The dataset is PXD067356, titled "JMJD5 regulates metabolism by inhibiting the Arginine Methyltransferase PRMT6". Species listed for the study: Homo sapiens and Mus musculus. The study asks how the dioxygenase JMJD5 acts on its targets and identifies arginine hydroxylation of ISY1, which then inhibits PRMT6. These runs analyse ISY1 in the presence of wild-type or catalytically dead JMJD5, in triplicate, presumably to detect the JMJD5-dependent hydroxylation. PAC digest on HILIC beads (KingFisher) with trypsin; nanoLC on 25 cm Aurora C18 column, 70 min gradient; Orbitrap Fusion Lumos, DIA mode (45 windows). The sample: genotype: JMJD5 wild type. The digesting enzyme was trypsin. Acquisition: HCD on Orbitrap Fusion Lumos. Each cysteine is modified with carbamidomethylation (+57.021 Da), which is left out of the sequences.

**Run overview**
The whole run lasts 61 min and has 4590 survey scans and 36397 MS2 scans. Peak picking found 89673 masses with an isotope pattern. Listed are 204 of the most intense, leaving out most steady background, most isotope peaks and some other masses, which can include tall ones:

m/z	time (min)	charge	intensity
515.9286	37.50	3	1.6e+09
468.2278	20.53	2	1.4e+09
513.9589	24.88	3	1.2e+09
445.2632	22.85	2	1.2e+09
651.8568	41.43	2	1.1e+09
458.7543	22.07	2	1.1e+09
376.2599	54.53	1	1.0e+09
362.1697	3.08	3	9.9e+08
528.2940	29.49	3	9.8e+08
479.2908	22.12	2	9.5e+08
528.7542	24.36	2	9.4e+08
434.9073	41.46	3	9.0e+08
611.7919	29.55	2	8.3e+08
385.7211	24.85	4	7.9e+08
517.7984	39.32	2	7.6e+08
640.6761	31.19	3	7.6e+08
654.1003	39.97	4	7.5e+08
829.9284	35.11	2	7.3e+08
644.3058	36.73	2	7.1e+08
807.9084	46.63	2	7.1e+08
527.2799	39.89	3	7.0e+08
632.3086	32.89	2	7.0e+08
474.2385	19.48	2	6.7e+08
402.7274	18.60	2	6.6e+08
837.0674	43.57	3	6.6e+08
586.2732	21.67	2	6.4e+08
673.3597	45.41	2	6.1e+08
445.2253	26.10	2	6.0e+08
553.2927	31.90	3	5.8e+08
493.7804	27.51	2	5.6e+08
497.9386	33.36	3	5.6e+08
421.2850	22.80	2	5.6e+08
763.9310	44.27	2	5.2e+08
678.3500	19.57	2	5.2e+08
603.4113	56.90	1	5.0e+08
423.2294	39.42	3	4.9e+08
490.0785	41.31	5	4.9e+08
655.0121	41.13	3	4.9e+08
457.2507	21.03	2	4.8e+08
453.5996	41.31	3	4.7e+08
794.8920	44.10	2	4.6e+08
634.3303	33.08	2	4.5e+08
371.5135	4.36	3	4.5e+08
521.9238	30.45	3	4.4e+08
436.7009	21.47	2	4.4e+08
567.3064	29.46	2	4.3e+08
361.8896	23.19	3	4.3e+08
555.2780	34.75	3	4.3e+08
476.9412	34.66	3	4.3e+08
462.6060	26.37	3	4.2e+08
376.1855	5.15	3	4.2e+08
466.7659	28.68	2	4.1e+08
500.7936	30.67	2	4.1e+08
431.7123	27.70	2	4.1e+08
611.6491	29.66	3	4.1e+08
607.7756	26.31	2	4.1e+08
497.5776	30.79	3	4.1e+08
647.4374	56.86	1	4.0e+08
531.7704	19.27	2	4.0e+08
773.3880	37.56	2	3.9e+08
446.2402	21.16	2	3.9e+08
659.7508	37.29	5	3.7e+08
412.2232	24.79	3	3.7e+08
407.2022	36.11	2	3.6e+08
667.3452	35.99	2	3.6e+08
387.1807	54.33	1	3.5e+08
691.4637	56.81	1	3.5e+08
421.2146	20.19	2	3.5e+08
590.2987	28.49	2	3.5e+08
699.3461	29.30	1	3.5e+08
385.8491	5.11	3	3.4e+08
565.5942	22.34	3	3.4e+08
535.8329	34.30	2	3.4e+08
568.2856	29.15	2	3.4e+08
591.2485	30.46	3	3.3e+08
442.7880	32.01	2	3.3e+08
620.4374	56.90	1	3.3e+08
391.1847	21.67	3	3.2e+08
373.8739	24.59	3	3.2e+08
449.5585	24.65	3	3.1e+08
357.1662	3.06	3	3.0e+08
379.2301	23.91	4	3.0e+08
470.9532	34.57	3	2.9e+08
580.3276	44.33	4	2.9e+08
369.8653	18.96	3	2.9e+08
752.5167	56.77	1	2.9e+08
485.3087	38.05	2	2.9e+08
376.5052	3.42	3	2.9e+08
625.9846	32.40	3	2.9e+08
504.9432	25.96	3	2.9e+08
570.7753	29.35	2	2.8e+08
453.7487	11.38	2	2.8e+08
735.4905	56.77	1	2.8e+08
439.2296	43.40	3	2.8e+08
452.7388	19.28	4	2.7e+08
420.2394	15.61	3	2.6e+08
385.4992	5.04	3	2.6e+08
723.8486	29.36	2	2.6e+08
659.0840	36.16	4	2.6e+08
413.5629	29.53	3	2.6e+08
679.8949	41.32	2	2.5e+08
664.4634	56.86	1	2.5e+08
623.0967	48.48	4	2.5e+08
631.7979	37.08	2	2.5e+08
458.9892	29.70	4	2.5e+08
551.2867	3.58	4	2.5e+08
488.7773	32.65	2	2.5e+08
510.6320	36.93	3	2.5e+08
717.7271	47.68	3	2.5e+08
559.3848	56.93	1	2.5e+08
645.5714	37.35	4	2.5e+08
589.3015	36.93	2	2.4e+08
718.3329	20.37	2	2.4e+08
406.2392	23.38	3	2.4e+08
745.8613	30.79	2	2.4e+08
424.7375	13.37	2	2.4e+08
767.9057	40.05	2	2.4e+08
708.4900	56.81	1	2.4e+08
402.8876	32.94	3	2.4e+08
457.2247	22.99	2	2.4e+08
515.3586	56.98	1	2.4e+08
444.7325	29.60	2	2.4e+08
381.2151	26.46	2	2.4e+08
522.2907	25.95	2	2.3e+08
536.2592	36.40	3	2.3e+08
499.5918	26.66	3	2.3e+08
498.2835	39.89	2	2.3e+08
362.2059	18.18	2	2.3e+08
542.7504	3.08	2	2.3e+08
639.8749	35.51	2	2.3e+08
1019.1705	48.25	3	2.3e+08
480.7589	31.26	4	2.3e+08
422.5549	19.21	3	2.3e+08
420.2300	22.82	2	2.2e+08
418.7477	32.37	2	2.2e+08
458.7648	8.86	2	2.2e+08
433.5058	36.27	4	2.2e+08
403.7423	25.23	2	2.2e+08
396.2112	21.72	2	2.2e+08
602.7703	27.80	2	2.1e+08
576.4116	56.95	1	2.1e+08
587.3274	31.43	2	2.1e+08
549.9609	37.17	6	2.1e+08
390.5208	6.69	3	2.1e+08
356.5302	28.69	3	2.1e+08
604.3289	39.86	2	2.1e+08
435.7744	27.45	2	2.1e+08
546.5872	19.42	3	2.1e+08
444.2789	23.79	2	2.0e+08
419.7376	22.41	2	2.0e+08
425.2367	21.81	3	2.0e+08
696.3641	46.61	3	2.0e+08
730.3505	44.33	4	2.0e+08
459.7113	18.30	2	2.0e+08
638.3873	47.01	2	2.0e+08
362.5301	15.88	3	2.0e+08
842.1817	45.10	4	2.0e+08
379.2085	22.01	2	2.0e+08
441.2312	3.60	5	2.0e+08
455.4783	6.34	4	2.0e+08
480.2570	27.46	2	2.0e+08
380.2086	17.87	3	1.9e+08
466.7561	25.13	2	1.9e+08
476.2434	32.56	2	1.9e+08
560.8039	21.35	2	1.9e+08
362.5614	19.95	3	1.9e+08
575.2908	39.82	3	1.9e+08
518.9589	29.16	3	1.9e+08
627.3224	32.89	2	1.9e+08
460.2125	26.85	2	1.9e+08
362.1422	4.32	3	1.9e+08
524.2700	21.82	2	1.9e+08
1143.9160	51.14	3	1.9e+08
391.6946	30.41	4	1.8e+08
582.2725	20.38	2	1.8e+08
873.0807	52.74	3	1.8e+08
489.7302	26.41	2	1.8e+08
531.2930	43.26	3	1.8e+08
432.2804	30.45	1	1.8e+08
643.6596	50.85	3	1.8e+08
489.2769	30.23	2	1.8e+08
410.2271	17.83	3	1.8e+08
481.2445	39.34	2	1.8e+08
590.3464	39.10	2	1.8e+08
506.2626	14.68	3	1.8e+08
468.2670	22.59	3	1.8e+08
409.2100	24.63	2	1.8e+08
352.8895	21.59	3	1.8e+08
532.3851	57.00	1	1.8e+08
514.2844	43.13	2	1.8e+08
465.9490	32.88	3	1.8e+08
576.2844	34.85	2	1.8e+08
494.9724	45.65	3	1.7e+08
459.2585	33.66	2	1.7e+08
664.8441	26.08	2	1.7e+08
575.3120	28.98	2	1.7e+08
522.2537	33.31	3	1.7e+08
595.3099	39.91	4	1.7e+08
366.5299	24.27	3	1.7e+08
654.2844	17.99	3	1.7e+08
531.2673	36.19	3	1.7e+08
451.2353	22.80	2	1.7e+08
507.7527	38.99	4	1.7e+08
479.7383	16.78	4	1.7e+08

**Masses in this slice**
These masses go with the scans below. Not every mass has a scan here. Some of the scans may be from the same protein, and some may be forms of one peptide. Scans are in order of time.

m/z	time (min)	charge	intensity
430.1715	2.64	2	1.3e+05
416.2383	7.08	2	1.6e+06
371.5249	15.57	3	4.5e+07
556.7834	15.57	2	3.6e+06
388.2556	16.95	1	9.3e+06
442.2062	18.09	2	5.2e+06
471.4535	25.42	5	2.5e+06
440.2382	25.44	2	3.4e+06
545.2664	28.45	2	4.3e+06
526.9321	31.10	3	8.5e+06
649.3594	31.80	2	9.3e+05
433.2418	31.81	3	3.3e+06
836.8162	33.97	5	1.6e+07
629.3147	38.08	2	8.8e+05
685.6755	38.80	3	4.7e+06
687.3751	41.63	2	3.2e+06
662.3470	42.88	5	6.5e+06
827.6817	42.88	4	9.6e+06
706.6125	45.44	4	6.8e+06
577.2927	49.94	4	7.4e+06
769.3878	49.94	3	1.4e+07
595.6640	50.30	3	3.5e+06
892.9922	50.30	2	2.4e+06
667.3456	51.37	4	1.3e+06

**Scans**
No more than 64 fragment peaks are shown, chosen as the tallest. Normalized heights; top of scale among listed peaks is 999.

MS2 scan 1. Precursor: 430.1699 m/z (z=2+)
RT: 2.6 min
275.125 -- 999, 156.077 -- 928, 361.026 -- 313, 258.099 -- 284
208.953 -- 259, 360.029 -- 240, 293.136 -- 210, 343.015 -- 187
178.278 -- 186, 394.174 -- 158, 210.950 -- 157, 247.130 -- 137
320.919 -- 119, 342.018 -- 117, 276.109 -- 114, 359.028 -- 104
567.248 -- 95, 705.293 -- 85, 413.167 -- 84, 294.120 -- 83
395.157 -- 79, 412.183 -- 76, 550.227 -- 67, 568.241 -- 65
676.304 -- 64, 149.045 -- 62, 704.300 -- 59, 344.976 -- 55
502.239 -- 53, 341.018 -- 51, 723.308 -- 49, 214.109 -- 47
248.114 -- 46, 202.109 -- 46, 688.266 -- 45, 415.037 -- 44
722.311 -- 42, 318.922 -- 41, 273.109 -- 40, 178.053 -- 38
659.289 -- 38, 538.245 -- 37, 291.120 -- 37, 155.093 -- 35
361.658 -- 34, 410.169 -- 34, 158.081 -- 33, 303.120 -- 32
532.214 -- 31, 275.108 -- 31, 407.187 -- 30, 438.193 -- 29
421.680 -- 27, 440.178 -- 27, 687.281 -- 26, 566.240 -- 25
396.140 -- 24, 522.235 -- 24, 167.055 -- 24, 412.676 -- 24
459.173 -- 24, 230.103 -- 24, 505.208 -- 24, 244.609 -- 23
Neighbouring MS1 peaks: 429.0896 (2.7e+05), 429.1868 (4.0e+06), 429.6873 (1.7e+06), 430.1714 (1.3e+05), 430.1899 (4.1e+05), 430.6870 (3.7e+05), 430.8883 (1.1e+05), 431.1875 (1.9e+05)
Proposed peptide: unknown

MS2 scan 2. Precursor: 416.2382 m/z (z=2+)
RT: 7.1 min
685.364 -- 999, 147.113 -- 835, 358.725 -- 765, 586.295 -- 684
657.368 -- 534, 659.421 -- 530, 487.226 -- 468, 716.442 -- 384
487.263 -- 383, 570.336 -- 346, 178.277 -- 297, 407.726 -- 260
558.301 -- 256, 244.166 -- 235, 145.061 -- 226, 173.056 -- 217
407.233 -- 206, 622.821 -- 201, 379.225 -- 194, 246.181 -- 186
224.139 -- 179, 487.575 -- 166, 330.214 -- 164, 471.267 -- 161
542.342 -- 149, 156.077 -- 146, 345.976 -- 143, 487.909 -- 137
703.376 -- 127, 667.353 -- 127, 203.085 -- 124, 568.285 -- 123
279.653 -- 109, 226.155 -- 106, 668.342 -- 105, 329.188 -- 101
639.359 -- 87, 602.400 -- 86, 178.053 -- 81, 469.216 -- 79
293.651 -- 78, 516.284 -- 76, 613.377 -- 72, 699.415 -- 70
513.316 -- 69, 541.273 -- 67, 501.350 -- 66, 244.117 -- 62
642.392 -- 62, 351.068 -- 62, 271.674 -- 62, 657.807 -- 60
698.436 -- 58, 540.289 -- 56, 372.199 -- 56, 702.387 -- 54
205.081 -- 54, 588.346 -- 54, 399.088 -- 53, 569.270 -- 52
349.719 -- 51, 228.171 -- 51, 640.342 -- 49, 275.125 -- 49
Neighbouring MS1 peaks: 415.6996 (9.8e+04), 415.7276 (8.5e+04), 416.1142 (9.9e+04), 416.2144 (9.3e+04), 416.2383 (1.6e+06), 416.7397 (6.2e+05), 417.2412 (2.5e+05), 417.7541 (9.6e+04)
Proposed peptide: DGKERVK
ID confidence: low, 55%
Lower-ranked matches: -
Source protein: Zinc finger protein 438 (ZNF438, Q7Z4V0), if the peptide is right
Marked peaks:
685.36,b6
147.11,y1
358.73,y6²⁺
586.30,b5
657.37,a6
659.42,y5
716.44,y6
407.73,p-NH3²⁺
558.30,a5
145.06,a2
173.06,b2
407.23,p-H2O²⁺
246.18,y2
330.21,y5²⁺
471.27,GKER internal
667.35,b6-H2O
568.29,b5-H2O
668.34,b6-NH3
293.65,b5²⁺
699.42,y6-NH3
513.32,y4-H2O
642.39,y5-NH3
698.44,y6-H2O
569.27,b5-NH3
349.72,y6-H2O²⁺
228.17,y2-H2O

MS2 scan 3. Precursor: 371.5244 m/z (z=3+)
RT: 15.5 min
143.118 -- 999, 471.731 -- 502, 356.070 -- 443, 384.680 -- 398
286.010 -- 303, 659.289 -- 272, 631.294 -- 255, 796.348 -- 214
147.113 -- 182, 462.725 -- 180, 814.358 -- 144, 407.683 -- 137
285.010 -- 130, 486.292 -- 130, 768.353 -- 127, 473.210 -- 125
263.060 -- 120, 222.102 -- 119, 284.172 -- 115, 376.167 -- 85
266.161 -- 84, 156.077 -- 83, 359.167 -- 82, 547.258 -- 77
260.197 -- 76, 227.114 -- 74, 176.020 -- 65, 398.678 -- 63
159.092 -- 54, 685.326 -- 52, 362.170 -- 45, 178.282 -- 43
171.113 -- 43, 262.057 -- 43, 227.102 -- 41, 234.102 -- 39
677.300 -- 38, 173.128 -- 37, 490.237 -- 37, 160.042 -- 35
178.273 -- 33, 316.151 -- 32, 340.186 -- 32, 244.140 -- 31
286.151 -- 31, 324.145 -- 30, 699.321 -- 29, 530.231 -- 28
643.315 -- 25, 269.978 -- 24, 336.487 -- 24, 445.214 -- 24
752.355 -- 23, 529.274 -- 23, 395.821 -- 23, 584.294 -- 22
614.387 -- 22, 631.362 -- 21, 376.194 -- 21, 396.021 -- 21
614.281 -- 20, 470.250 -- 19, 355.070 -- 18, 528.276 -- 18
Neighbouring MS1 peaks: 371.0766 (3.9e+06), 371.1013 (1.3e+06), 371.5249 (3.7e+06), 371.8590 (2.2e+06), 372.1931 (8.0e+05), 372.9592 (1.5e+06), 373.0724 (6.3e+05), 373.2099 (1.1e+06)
Proposed peptide: GISRDNWHK
ID confidence: very high, 99%
Lower-ranked matches: -
Source protein: Small ribosomal subunit protein eS8 (RPS8, P62241)
Marked peaks:
143.12,a2
471.73,y7²⁺
147.11,y1
462.73,y7-H2O²⁺
473.21,SRDN internal
284.17,y2
266.16,y2-H2O
359.17,SRD internal
227.11,y3-NH3²⁺
159.09,W immonium
171.11,b2
699.32,y5
643.32,b6
529.27,b5
584.29,y4
470.25,y3
528.28,y8²⁺

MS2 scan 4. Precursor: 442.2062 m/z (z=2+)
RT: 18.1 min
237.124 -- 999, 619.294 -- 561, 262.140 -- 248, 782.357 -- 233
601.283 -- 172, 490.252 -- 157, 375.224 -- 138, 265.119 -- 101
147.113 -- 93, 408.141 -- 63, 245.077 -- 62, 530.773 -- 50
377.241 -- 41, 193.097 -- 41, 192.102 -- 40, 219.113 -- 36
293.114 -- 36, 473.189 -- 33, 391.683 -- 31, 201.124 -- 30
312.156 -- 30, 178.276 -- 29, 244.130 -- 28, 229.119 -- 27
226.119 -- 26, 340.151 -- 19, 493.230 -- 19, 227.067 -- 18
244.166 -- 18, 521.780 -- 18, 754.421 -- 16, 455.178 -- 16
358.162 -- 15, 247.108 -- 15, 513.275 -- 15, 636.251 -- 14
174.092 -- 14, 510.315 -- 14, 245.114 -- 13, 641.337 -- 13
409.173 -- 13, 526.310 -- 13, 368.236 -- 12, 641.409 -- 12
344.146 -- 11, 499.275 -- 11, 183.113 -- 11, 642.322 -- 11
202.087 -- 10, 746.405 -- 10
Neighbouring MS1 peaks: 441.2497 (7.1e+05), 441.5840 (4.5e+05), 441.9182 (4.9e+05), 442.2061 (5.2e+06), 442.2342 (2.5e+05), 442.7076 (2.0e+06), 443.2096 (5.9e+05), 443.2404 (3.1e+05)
Proposed peptide: TYEDIDK
ID confidence: very high, 99%
Lower-ranked matches: -
Source protein: Small ribosomal subunit protein mS22 (MRPS22, P82650)
Marked peaks:
237.12,a2
619.29,y5
262.14,y2
782.36,y6
601.28,y5-H2O
490.25,y4
375.22,y3
265.12,b2
147.11,y1
408.14,YED internal
245.08,ED internal
293.11,YE internal
473.19,EDID internal
391.68,y6²⁺
201.12,DI-CO internal
244.13,y2-H2O
229.12,DI internal
340.15,EDI-H2O internal
227.07,ED-H2O internal
358.16,EDI internal
247.11,b2-H2O
245.11,y2-NH3
344.15,DID internal

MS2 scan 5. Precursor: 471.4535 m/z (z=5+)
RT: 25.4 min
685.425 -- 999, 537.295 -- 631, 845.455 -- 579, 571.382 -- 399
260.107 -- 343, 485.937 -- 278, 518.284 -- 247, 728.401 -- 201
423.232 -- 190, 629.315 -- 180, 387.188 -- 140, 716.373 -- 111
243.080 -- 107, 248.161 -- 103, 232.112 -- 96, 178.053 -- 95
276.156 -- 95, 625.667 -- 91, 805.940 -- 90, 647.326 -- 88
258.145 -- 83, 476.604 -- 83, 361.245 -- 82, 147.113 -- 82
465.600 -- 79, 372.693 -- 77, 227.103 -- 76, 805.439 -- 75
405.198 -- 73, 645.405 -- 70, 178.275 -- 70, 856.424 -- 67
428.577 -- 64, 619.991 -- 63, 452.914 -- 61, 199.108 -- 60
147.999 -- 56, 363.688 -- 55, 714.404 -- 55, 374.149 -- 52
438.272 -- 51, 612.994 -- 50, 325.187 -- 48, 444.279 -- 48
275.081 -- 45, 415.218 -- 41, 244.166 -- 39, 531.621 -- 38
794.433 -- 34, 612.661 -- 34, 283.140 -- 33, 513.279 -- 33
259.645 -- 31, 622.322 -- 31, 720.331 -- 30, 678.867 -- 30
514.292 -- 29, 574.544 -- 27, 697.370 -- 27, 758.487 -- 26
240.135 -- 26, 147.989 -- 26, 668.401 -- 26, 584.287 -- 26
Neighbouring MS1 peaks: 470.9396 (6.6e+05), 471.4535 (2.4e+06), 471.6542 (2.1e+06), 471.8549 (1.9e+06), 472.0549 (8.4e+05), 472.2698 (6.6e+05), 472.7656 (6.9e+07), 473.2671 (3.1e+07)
Proposed peptide: IQRDVSHNHRLVPGPELEEK
ID confidence: very high, 99%
Lower-ranked matches: -
Source protein: SRC kinase signaling inhibitor 1 (SRCIN1, Q9C0H9)
Marked peaks:
537.30,b14³⁺
845.46,b15-NH3²⁺
485.94,b12³⁺
518.28,y4
728.40,b12²⁺
629.32,y5-H2O
387.19,y3-H2O
276.16,y2
805.94,b14²⁺+i
647.33,y5
258.15,y2-H2O
147.11,y1
372.69,y6²⁺
227.10,PE internal
805.44,b14²⁺
405.20,y3
452.91,b11³⁺
199.11,PE-CO internal
363.69,y6-H2O²⁺
612.99,b16³⁺+i
415.22,b10³⁺
612.66,b16³⁺
513.28,b4
259.65,y4²⁺
622.32,b10²⁺
678.87,b11²⁺

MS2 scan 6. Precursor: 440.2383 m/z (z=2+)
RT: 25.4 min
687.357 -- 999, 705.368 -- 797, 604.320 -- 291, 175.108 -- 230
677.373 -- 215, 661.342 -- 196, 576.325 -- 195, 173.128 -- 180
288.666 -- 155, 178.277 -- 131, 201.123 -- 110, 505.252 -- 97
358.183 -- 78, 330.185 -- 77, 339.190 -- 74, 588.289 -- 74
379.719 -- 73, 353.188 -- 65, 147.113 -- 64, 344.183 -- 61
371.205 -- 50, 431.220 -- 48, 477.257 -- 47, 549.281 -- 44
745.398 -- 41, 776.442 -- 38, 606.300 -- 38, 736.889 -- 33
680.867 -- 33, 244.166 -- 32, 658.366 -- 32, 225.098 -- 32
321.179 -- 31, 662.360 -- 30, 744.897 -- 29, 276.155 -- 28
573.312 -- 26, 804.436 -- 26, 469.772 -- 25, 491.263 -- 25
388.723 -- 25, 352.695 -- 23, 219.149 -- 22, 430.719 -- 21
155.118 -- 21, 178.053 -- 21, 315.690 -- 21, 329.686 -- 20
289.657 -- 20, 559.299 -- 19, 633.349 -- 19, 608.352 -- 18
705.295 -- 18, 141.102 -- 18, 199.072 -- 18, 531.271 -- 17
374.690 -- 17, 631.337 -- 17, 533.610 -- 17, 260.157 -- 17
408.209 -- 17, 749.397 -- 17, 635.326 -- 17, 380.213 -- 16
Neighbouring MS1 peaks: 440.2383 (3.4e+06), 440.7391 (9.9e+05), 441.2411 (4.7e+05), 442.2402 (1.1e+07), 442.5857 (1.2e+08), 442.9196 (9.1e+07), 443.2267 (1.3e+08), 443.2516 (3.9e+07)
Proposed peptide: GGSRFVTVG
ID confidence: very high, 98%
Lower-ranked matches: -
Source protein: UAP56-interacting factor (FYTTD1, Q96QD9)
Marked peaks:
687.36,b7-H2O
705.37,b7
604.32,b6
175.11,y2
677.37,a7
576.33,a6
173.13,VT-CO internal
201.12,VT internal
505.25,b5
358.18,b4
353.19,b7²⁺
344.18,b7-H2O²⁺
477.26,a5
776.44,a8
276.16,y3
804.44,b8

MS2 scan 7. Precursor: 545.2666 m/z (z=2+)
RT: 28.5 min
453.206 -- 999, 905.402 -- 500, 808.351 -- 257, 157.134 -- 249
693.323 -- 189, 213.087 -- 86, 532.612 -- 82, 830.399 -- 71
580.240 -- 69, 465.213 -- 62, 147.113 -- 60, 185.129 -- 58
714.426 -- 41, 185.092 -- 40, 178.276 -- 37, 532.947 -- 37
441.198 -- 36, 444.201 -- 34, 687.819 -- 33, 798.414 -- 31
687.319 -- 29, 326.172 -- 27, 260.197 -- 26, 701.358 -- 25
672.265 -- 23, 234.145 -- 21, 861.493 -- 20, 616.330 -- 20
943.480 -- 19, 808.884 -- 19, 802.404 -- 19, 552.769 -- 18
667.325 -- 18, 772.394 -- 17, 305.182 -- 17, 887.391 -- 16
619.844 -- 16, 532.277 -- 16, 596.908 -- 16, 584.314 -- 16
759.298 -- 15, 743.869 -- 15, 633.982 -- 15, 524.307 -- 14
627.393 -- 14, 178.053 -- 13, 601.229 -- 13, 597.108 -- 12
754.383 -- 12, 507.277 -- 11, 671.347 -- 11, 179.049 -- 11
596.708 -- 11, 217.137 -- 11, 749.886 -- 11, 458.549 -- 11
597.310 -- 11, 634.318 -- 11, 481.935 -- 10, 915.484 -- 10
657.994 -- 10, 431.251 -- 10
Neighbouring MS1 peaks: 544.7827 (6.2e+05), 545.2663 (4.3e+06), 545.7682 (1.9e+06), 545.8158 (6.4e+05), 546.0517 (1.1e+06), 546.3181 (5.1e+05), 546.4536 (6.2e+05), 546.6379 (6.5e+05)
Proposed peptide: AIPDLDCASK
ID confidence: very high, 99%
Lower-ranked matches: -
Source protein: SRC kinase signaling inhibitor 1 (SRCIN1, Q9C0H9)
Marked peaks:
453.21,y8²⁺
905.40,y8
808.35,y7
157.13,a2
693.32,y6
213.09,PD internal
580.24,y5
465.21,y4
147.11,y1
185.13,b2
185.09,PD-CO internal
441.20,PDLD internal
444.20,y8-H2O²⁺
326.17,IPD internal
672.27,PDLDCA internal
234.15,y2
305.18,y3
887.39,y8-H2O
601.23,PDLDC internal

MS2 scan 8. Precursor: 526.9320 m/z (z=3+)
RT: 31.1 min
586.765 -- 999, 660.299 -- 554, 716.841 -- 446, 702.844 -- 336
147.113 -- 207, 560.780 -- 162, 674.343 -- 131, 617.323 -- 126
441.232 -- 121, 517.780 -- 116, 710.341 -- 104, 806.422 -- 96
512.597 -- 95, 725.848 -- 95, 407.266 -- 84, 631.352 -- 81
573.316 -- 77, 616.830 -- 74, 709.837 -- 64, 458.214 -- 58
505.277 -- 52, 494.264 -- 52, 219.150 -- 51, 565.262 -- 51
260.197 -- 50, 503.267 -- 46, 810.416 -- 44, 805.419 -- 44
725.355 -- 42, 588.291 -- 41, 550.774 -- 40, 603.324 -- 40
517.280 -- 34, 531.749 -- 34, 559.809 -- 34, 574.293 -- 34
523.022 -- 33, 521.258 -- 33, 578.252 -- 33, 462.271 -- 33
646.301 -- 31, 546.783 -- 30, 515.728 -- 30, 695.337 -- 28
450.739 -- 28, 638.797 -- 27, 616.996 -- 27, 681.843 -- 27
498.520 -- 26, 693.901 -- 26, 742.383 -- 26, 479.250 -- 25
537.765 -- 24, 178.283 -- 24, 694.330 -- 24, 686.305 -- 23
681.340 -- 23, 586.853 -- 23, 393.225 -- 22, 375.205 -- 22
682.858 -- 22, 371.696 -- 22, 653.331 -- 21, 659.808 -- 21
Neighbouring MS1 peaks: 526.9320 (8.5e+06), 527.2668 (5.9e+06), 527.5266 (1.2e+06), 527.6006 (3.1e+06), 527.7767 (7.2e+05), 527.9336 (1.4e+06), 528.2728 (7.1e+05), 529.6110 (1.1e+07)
Proposed peptide: [Carbamyl]-VDNRRQNMDFLK
ID confidence: very low, 35%
Lower-ranked matches: -
Source protein: HAUS augmin-like complex subunit 1 (HAUS1, Q96CS2), if the peptide is right
Marked peaks:
586.77,b9²⁺
660.30,b10²⁺
716.84,b11²⁺
147.11,y1
441.23,y10³⁺
710.34,y11-NH3²⁺
407.27,y3
260.20,y2
521.26,p-NH3³⁺
578.25,b9-NH3²⁺
653.33,y5

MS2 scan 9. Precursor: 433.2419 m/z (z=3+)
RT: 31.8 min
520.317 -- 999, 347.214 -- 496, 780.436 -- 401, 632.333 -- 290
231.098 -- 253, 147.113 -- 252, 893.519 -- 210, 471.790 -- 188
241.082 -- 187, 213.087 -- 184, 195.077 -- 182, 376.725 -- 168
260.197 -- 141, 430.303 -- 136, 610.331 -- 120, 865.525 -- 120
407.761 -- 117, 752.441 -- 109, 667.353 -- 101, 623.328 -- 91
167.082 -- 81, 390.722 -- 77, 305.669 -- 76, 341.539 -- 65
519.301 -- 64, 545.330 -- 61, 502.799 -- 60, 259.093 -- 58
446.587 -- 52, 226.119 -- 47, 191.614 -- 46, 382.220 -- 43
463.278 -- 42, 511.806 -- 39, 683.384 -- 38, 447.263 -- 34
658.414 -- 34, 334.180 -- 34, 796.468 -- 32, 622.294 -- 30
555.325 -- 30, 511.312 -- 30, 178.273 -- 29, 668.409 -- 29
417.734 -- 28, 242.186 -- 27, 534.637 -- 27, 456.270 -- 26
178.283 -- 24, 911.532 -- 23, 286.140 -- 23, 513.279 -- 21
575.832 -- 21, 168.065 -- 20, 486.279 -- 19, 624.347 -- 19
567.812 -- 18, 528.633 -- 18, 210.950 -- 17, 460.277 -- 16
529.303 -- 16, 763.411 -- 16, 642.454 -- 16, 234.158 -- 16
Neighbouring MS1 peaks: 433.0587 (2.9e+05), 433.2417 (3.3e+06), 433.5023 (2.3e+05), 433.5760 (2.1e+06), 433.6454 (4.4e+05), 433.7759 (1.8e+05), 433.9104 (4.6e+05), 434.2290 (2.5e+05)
Proposed peptide: EEPQRLDGLLK
ID confidence: very high, 99%
Lower-ranked matches: -
Source protein: SRC kinase signaling inhibitor 1 (SRCIN1, Q9C0H9)
Marked peaks:
520.32,y9²⁺
347.21,y9³⁺
231.10,a2
147.11,y1
471.79,y8²⁺
241.08,b2-H2O
260.20,y2
430.30,y4
610.33,PQRLD internal
407.76,y7²⁺
667.35,PQRLDG internal
545.33,y5
259.09,b2
226.12,PQ internal
382.22,PQR internal
463.28,y8-NH3²⁺
511.81,y9-NH3²⁺
658.41,y6
622.29,b5-H2O
511.31,y9-H2O²⁺
242.19,y2-H2O
286.14,LDG internal
513.28,QRLD internal
575.83,y10-H2O²⁺

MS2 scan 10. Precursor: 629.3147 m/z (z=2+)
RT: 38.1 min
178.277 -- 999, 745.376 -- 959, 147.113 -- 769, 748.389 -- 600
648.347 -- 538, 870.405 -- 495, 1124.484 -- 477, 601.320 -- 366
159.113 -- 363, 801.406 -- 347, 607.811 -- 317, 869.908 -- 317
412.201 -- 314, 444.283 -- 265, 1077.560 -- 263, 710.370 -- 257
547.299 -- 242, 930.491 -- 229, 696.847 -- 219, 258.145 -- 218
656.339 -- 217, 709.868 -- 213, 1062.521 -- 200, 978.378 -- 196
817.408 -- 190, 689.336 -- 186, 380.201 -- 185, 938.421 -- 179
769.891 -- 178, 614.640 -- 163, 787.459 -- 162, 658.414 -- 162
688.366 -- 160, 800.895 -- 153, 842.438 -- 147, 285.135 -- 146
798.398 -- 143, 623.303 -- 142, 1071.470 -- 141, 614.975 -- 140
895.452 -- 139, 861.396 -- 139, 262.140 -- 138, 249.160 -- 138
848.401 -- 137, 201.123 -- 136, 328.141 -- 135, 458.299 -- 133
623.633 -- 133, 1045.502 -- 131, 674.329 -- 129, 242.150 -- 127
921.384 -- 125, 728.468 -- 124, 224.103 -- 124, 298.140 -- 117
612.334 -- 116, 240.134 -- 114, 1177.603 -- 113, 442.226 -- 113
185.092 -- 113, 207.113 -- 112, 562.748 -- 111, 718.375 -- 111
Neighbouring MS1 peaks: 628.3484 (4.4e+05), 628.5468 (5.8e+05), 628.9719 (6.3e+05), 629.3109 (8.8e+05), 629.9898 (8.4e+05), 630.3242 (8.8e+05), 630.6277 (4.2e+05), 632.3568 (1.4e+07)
Proposed peptide: [Carbamyl]-HFLEAIENNK
ID confidence: low, 40%
Lower-ranked matches: -
Source protein: Zinc finger CCCH domain-containing protein 15 (ZC3H15, Q8WU90), if the peptide is right
Marked peaks:
147.11,y1
1077.56,y9
930.49,y8
817.41,y7
688.37,y6
328.14,b2

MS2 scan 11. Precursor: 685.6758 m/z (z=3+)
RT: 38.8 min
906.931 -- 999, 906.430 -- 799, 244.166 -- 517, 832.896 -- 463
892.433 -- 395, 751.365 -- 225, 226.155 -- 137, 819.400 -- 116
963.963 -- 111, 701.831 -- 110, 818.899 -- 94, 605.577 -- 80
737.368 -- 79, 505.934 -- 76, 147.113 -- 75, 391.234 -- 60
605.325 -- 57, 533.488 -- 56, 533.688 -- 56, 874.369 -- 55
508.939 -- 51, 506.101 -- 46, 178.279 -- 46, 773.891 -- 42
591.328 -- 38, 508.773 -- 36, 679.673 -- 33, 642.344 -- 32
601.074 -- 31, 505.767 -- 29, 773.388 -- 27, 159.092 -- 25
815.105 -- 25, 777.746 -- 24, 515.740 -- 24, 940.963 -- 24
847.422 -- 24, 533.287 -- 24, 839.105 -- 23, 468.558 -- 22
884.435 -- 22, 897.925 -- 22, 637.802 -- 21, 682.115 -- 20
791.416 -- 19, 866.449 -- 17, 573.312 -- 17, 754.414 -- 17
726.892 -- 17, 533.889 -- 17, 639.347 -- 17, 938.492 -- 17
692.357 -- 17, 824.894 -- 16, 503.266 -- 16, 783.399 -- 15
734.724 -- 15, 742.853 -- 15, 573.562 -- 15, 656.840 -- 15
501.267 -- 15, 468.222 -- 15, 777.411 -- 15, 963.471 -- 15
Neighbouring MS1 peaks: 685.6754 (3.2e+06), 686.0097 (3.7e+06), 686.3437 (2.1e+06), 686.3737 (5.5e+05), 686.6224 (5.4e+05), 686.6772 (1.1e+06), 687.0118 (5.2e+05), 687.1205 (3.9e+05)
Proposed peptide: ASWEERDRMIQVYFPK
ID confidence: very high, 99%
Lower-ranked matches: -
Source protein: Small ribosomal subunit protein mS22 (MRPS22, P82650)
Marked peaks:
906.93,b14²⁺+i
906.43,b14²⁺
244.17,y2
832.90,b13²⁺
751.37,b12²⁺
226.16,y2-H2O
701.83,b11²⁺
147.11,y1
391.23,y3
874.37,b7
591.33,y9²⁺
679.67,p-H2O³⁺
159.09,W immonium
515.74,b8²⁺
847.42,y13-NH3²⁺
897.93,b14-NH3²⁺
637.80,b10²⁺
791.42,y12²⁺
726.89,y11²⁺
742.85,b12-NH3²⁺

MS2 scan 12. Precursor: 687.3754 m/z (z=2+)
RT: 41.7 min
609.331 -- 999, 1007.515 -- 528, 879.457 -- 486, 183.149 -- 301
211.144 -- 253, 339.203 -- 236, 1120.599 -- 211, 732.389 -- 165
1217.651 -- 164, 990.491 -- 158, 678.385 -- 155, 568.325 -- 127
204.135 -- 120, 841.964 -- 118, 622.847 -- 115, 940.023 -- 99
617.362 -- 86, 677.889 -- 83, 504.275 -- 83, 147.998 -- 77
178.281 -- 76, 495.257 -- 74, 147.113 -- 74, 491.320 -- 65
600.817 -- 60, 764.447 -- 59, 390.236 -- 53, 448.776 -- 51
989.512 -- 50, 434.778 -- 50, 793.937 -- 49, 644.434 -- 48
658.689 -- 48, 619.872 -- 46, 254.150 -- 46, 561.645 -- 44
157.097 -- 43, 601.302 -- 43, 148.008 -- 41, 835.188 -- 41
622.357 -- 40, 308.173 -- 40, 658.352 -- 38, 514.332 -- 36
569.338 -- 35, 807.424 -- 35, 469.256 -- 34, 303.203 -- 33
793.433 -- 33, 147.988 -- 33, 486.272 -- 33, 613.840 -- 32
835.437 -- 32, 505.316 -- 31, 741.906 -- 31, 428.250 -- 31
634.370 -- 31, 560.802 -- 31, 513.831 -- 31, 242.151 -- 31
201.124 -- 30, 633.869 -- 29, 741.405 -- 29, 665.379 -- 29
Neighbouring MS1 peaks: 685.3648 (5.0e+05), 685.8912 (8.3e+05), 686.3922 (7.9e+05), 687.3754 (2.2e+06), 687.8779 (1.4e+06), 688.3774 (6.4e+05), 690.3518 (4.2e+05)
Proposed peptide: GVPLQFDINSVGK
ID confidence: very high, 99%
Lower-ranked matches: -
Source protein: UAP56-interacting factor (FYTTD1, Q96QD9)
Marked peaks:
609.33,y11²⁺
1007.52,y9
879.46,y8
183.15,PL-CO internal
211.14,PL internal
339.20,PLQ internal
1120.60,y10
732.39,y7
1217.65,y11
990.49,y9-NH3
204.14,y2
617.36,y6
504.28,y5
495.26,y9-H2O²⁺
147.11,y1
600.82,y11-NH3²⁺
390.24,y4
989.51,y9-H2O
254.15,b3
157.10,b2
601.30,PLQFD internal
303.20,y3
486.27,y5-H2O
560.80,y10²⁺
242.15,LQ internal

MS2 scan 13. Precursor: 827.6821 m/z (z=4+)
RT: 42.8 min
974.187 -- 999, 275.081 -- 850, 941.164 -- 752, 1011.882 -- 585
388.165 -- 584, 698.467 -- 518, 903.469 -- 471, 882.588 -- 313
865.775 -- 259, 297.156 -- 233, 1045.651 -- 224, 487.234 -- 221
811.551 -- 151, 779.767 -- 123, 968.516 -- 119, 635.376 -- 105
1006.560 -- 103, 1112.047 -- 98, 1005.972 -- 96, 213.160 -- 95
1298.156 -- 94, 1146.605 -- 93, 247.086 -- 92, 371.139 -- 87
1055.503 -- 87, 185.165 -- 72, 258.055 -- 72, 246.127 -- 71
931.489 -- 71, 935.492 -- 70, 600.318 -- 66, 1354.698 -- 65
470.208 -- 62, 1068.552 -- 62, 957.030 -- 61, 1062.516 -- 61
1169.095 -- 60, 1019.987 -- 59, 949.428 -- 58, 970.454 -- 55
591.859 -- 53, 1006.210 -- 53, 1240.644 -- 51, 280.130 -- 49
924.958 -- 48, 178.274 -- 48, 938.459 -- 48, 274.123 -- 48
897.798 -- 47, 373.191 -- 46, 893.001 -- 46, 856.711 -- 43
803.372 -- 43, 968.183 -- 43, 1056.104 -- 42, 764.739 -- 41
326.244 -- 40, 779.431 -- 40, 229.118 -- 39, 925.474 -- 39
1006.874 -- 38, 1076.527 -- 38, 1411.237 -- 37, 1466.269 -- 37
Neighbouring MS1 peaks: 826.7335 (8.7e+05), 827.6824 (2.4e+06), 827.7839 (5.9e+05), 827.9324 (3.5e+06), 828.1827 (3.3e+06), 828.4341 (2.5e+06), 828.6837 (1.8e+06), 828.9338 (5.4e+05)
Proposed peptide: NCIVLIDSTPYRQWYESHYALPLGRKK
ID confidence: very high, 99%
Lower-ranked matches: -
Source protein: Small ribosomal subunit protein eS8 (RPS8, P62241)
Marked peaks:
974.19,y24³⁺
275.08,b2
941.16,y23³⁺
1011.88,y25³⁺
388.17,b3
698.47,y6
903.47,y22³⁺
882.59,y8
865.78,y21³⁺
1045.65,y9
487.23,b4
811.55,y7
635.38,y11²⁺
213.16,IV internal
1298.16,y21²⁺
1146.61,y18²⁺
247.09,a2
371.14,b3-NH3
185.17,IV-CO internal
258.06,b2-NH3
246.13,CI-CO internal
600.32,b5
1354.70,y22²⁺
470.21,b4-NH3
1019.99,b16²⁺
591.86,y10²⁺
1240.64,y20²⁺
274.12,CI internal
373.19,CIV internal
764.74,y18³⁺
326.24,IVL internal
229.12,ID internal
1411.24,y23²⁺

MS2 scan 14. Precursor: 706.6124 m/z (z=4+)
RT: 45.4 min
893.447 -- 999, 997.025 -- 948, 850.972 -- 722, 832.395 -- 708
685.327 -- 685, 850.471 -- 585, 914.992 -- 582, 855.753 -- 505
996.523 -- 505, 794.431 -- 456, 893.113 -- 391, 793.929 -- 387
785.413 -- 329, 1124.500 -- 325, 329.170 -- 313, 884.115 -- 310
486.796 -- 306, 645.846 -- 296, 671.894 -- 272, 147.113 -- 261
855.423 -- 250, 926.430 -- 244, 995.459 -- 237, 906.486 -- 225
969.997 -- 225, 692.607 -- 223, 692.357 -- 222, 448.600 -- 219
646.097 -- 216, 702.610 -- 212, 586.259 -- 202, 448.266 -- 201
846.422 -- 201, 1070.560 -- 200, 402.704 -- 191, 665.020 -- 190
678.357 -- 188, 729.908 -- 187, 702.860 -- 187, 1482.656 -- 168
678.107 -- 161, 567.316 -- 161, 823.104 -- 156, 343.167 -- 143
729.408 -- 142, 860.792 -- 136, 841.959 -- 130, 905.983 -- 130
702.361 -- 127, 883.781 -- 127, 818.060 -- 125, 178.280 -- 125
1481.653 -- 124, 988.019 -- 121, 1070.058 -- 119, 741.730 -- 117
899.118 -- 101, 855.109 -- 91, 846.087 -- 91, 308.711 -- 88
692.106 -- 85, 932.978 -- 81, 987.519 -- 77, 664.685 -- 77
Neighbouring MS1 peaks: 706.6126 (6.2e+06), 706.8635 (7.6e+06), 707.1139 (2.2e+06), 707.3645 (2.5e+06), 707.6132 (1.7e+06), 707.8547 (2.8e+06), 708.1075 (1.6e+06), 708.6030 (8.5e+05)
Proposed peptide: DEARNVFYELEDVRDIQDRSIIK
ID confidence: very high, 99%
Lower-ranked matches: -
Source protein: SRC kinase signaling inhibitor 1 (SRCIN1, Q9C0H9)
Marked peaks:
893.45,b22³⁺+i
997.03,y16²⁺+i
850.97,y14²⁺+i
832.40,b7
685.33,b6
850.47,y14²⁺
914.99,y15²⁺
855.75,b21³⁺+i
996.52,y16²⁺
794.43,y13²⁺+i
893.11,b22³⁺
793.93,y13²⁺
785.41,y13-NH3²⁺
1124.50,b9
486.80,y8²⁺
671.89,y11²⁺
147.11,y1
855.42,b21³⁺
926.43,b15²⁺
995.46,b8
906.49,y15-NH3²⁺
448.60,y11³⁺+i
702.61,p-NH3⁴⁺+i
586.26,b5
448.27,y11³⁺
1070.56,y17²⁺+i
729.91,y12²⁺+i
702.86,p-NH3⁴⁺+2i
1482.66,b12+i
567.32,y14³⁺
343.17,b6²⁺
729.41,y12²⁺
841.96,y14-NH3²⁺
905.98,y15-H2O²⁺
702.36,p-NH3⁴⁺
1481.65,b12
988.02,y16-NH3²⁺
1070.06,y17²⁺
308.71,y5²⁺
987.52,y16-H2O²⁺
664.69,y16³⁺

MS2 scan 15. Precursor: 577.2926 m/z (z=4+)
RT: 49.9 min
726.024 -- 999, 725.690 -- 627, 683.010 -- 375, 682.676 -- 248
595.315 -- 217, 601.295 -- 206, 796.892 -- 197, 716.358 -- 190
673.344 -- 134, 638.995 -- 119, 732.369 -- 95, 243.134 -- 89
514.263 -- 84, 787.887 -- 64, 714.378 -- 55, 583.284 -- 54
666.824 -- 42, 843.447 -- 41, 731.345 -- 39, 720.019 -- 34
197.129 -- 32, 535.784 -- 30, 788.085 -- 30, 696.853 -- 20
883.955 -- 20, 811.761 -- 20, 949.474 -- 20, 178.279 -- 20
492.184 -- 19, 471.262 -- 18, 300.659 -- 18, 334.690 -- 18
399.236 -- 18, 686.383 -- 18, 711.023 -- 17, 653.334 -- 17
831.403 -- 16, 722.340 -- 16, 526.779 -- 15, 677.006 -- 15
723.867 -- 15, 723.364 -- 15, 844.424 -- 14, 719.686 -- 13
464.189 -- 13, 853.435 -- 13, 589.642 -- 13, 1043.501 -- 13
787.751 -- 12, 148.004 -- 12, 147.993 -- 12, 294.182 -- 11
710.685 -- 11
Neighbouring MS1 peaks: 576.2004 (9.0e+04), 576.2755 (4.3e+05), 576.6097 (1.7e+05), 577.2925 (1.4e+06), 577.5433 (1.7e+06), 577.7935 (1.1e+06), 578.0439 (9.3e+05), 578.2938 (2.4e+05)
Proposed peptide: RELDSIEAELTRRVDMMEL
ID confidence: very high, 99%
Lower-ranked matches: -
Source protein: HAUS augmin-like complex subunit 1 (HAUS1, Q96CS2)
Marked peaks:
726.02,b18³⁺+i
725.69,b18³⁺
683.01,b17³⁺+i
682.68,b17³⁺
595.32,b15³⁺
601.30,b5
796.89,y13²⁺
639.00,b16³⁺
732.37,y12²⁺
243.13,y2-H2O
514.26,b4
787.89,y13-H2O²⁺
714.38,b6
583.28,b5-H2O
696.85,y11²⁺
883.96,b15-NH3²⁺
949.47,b16-NH3²⁺
399.24,b3
686.38,a6
723.87,y12-H2O²⁺+i
723.36,y12-H2O²⁺
844.42,y14-H2O²⁺
853.44,y14²⁺
1043.50,b9

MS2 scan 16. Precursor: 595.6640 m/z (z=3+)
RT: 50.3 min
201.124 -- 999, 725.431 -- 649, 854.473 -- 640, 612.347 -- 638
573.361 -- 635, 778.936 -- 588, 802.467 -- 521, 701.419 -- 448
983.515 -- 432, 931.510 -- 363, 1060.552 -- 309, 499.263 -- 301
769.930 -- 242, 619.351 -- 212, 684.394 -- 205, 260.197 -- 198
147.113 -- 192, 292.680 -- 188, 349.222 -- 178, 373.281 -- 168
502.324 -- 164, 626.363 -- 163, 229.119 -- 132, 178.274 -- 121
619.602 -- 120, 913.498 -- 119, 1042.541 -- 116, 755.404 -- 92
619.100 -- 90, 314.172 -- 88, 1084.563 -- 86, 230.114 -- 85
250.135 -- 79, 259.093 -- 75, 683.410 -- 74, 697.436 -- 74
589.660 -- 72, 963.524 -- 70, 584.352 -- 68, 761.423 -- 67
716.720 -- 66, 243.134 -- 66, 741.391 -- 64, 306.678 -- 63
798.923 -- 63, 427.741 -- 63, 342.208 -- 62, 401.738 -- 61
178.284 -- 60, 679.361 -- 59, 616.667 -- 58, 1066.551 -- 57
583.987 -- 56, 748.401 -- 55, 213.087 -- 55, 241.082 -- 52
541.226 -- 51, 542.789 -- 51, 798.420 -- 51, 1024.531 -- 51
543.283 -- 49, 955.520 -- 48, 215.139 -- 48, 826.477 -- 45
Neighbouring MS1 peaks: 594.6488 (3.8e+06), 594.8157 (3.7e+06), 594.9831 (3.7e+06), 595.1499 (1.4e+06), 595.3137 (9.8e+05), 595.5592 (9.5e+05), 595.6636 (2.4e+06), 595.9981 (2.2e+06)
Proposed peptide: DINRLLEETQAELLK
ID confidence: very high, 99%
Lower-ranked matches: -
Source protein: SRC kinase signaling inhibitor 1 (SRCIN1, Q9C0H9)
Marked peaks:
201.12,a2
725.43,b6
854.47,b7
612.35,b5
573.36,y5
778.94,y13²⁺
802.47,y7
701.42,y6
983.52,b8
931.51,y8
1060.55,y9
499.26,b4
769.93,y13-H2O²⁺
684.39,y6-NH3
260.20,y2
147.11,y1
373.28,y3
502.32,y4
229.12,b2
913.50,y8-H2O
1042.54,y9-H2O
314.17,AEL internal
1084.56,b9
230.11,TQ internal
250.14,b4²⁺
259.09,EE internal
683.41,y6-H2O
697.44,a6
589.66,p-H2O³⁺
584.35,a5
243.13,LE internal
306.68,b5²⁺
427.74,b7²⁺
342.21,y6-H2O²⁺
401.74,y7²⁺
1066.55,b9-H2O
241.08,EE-H2O internal
542.79,b9²⁺
955.52,a8
215.14,LE-CO internal
826.48,y14-H2O²⁺

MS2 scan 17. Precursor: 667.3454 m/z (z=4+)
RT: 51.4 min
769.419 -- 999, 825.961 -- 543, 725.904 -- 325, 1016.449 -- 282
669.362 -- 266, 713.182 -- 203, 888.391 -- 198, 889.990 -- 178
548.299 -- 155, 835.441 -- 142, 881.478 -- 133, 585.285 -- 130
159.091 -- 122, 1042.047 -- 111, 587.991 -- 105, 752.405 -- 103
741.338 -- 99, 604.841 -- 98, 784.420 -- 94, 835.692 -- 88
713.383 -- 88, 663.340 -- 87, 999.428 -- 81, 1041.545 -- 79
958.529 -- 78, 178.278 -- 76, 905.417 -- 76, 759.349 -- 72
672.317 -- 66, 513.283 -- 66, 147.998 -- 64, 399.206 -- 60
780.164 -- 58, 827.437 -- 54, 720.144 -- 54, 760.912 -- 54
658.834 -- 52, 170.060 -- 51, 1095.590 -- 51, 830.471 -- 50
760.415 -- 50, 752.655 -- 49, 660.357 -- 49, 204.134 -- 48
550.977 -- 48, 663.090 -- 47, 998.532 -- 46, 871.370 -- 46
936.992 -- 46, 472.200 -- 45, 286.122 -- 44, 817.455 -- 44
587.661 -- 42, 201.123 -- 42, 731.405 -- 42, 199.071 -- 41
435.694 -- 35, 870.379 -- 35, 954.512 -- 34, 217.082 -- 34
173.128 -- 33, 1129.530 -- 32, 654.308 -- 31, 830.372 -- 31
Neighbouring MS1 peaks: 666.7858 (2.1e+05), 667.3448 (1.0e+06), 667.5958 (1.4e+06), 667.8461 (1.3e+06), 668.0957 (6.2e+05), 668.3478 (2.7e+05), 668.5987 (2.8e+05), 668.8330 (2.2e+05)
Proposed peptide: WPGMISSEQLSLELHQVEREIGK
ID confidence: very high, 99%
Lower-ranked matches: -
Source protein: Roquin-1 (RC3H1, Q5TC82)
Marked peaks:
769.42,y13²⁺
825.96,y14²⁺
725.90,y12²⁺
1016.45,b9
669.36,y11²⁺
888.39,b8
889.99,y15²⁺
548.30,y9²⁺
881.48,y15-NH3²⁺
585.29,b5
159.09,W immonium
1042.05,y18²⁺+i
741.34,b7-H2O
604.84,y10²⁺
663.34,p-NH3⁴⁺+i
999.43,b9-NH3
1041.55,y18²⁺
958.53,y8
759.35,b7
672.32,b6
513.28,y13³⁺
399.21,PGMI internal
827.44,y22³⁺
760.91,y13-NH3²⁺
1095.59,y9
830.47,y7
760.42,y13-H2O²⁺
660.36,y11-H2O²⁺
204.13,y2
550.98,y14³⁺
663.09,p-NH3⁴⁺
472.20,b4
286.12,PGM internal
817.46,y14-NH3²⁺
201.12,IS internal
731.41,y6
199.07,SE-H2O internal
870.38,b8-H2O
954.51,y16²⁺
217.08,SE internal
173.13,IS-CO internal
1129.53,b10
654.31,b6-H2O

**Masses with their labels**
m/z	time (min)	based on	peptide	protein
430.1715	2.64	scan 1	unknown	-
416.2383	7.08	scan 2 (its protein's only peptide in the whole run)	DGKERVK (uncertain)	ZNF438, if the peptide is right (rests on one peptide)
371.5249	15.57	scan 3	GISRDNWHK	RPS8
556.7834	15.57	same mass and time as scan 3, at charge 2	GISRDNWHK	RPS8
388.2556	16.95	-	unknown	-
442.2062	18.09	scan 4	TYEDIDK	MRPS22
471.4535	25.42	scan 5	IQRDVSHNHRLVPGPELEEK	SRCIN1
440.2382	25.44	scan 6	GGSRFVTVG	FYTTD1
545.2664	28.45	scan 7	AIPDLDCASK	SRCIN1
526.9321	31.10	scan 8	[Carbamyl]-VDNRRQNMDFLK (only a guess)	HAUS1, if the peptide is right
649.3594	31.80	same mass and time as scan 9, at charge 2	EEPQRLDGLLK	SRCIN1
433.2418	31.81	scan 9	EEPQRLDGLLK	SRCIN1
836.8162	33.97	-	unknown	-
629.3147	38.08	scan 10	[Carbamyl]-HFLEAIENNK (only a guess)	ZC3H15, if the peptide is right
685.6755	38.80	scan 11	ASWEERDRMIQVYFPK	MRPS22
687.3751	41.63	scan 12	GVPLQFDINSVGK	FYTTD1
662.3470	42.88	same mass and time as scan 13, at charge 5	NCIVLIDSTPYRQWYESHYALPLGRKK	RPS8
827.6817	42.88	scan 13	NCIVLIDSTPYRQWYESHYALPLGRKK	RPS8
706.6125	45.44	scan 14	DEARNVFYELEDVRDIQDRSIIK	SRCIN1
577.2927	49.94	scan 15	RELDSIEAELTRRVDMMEL	HAUS1
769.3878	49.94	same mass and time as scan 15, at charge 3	RELDSIEAELTRRVDMMEL	HAUS1
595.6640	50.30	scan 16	DINRLLEETQAELLK	SRCIN1
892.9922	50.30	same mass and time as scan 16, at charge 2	DINRLLEETQAELLK	SRCIN1
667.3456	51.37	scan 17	WPGMISSEQLSLELHQVEREIGK	RC3H1

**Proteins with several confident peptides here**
- Scans 3 and 13: 2 peptides of Small ribosomal subunit protein eS8 (RPS8, P62241). These scans cover residues 2-10 and 99-125 of its 208 residues.
- Scans 4 and 11: 2 peptides of Small ribosomal subunit protein mS22 (MRPS22, P82650). These scans cover residues 184-199 and 249-255 of its 360 residues.
- Scans 5, 7, 9, 14 and 16: 5 peptides of SRC kinase signaling inhibitor 1 (SRCIN1, Q9C0H9). These scans cover residues 234-256, 743-762, 803-813 and 929-953 of its 1183 residues.
- Scans 6 and 12: 2 peptides of UAP56-interacting factor (FYTTD1, Q96QD9). These scans cover residues 273-285 and 310-318 of its 318 residues.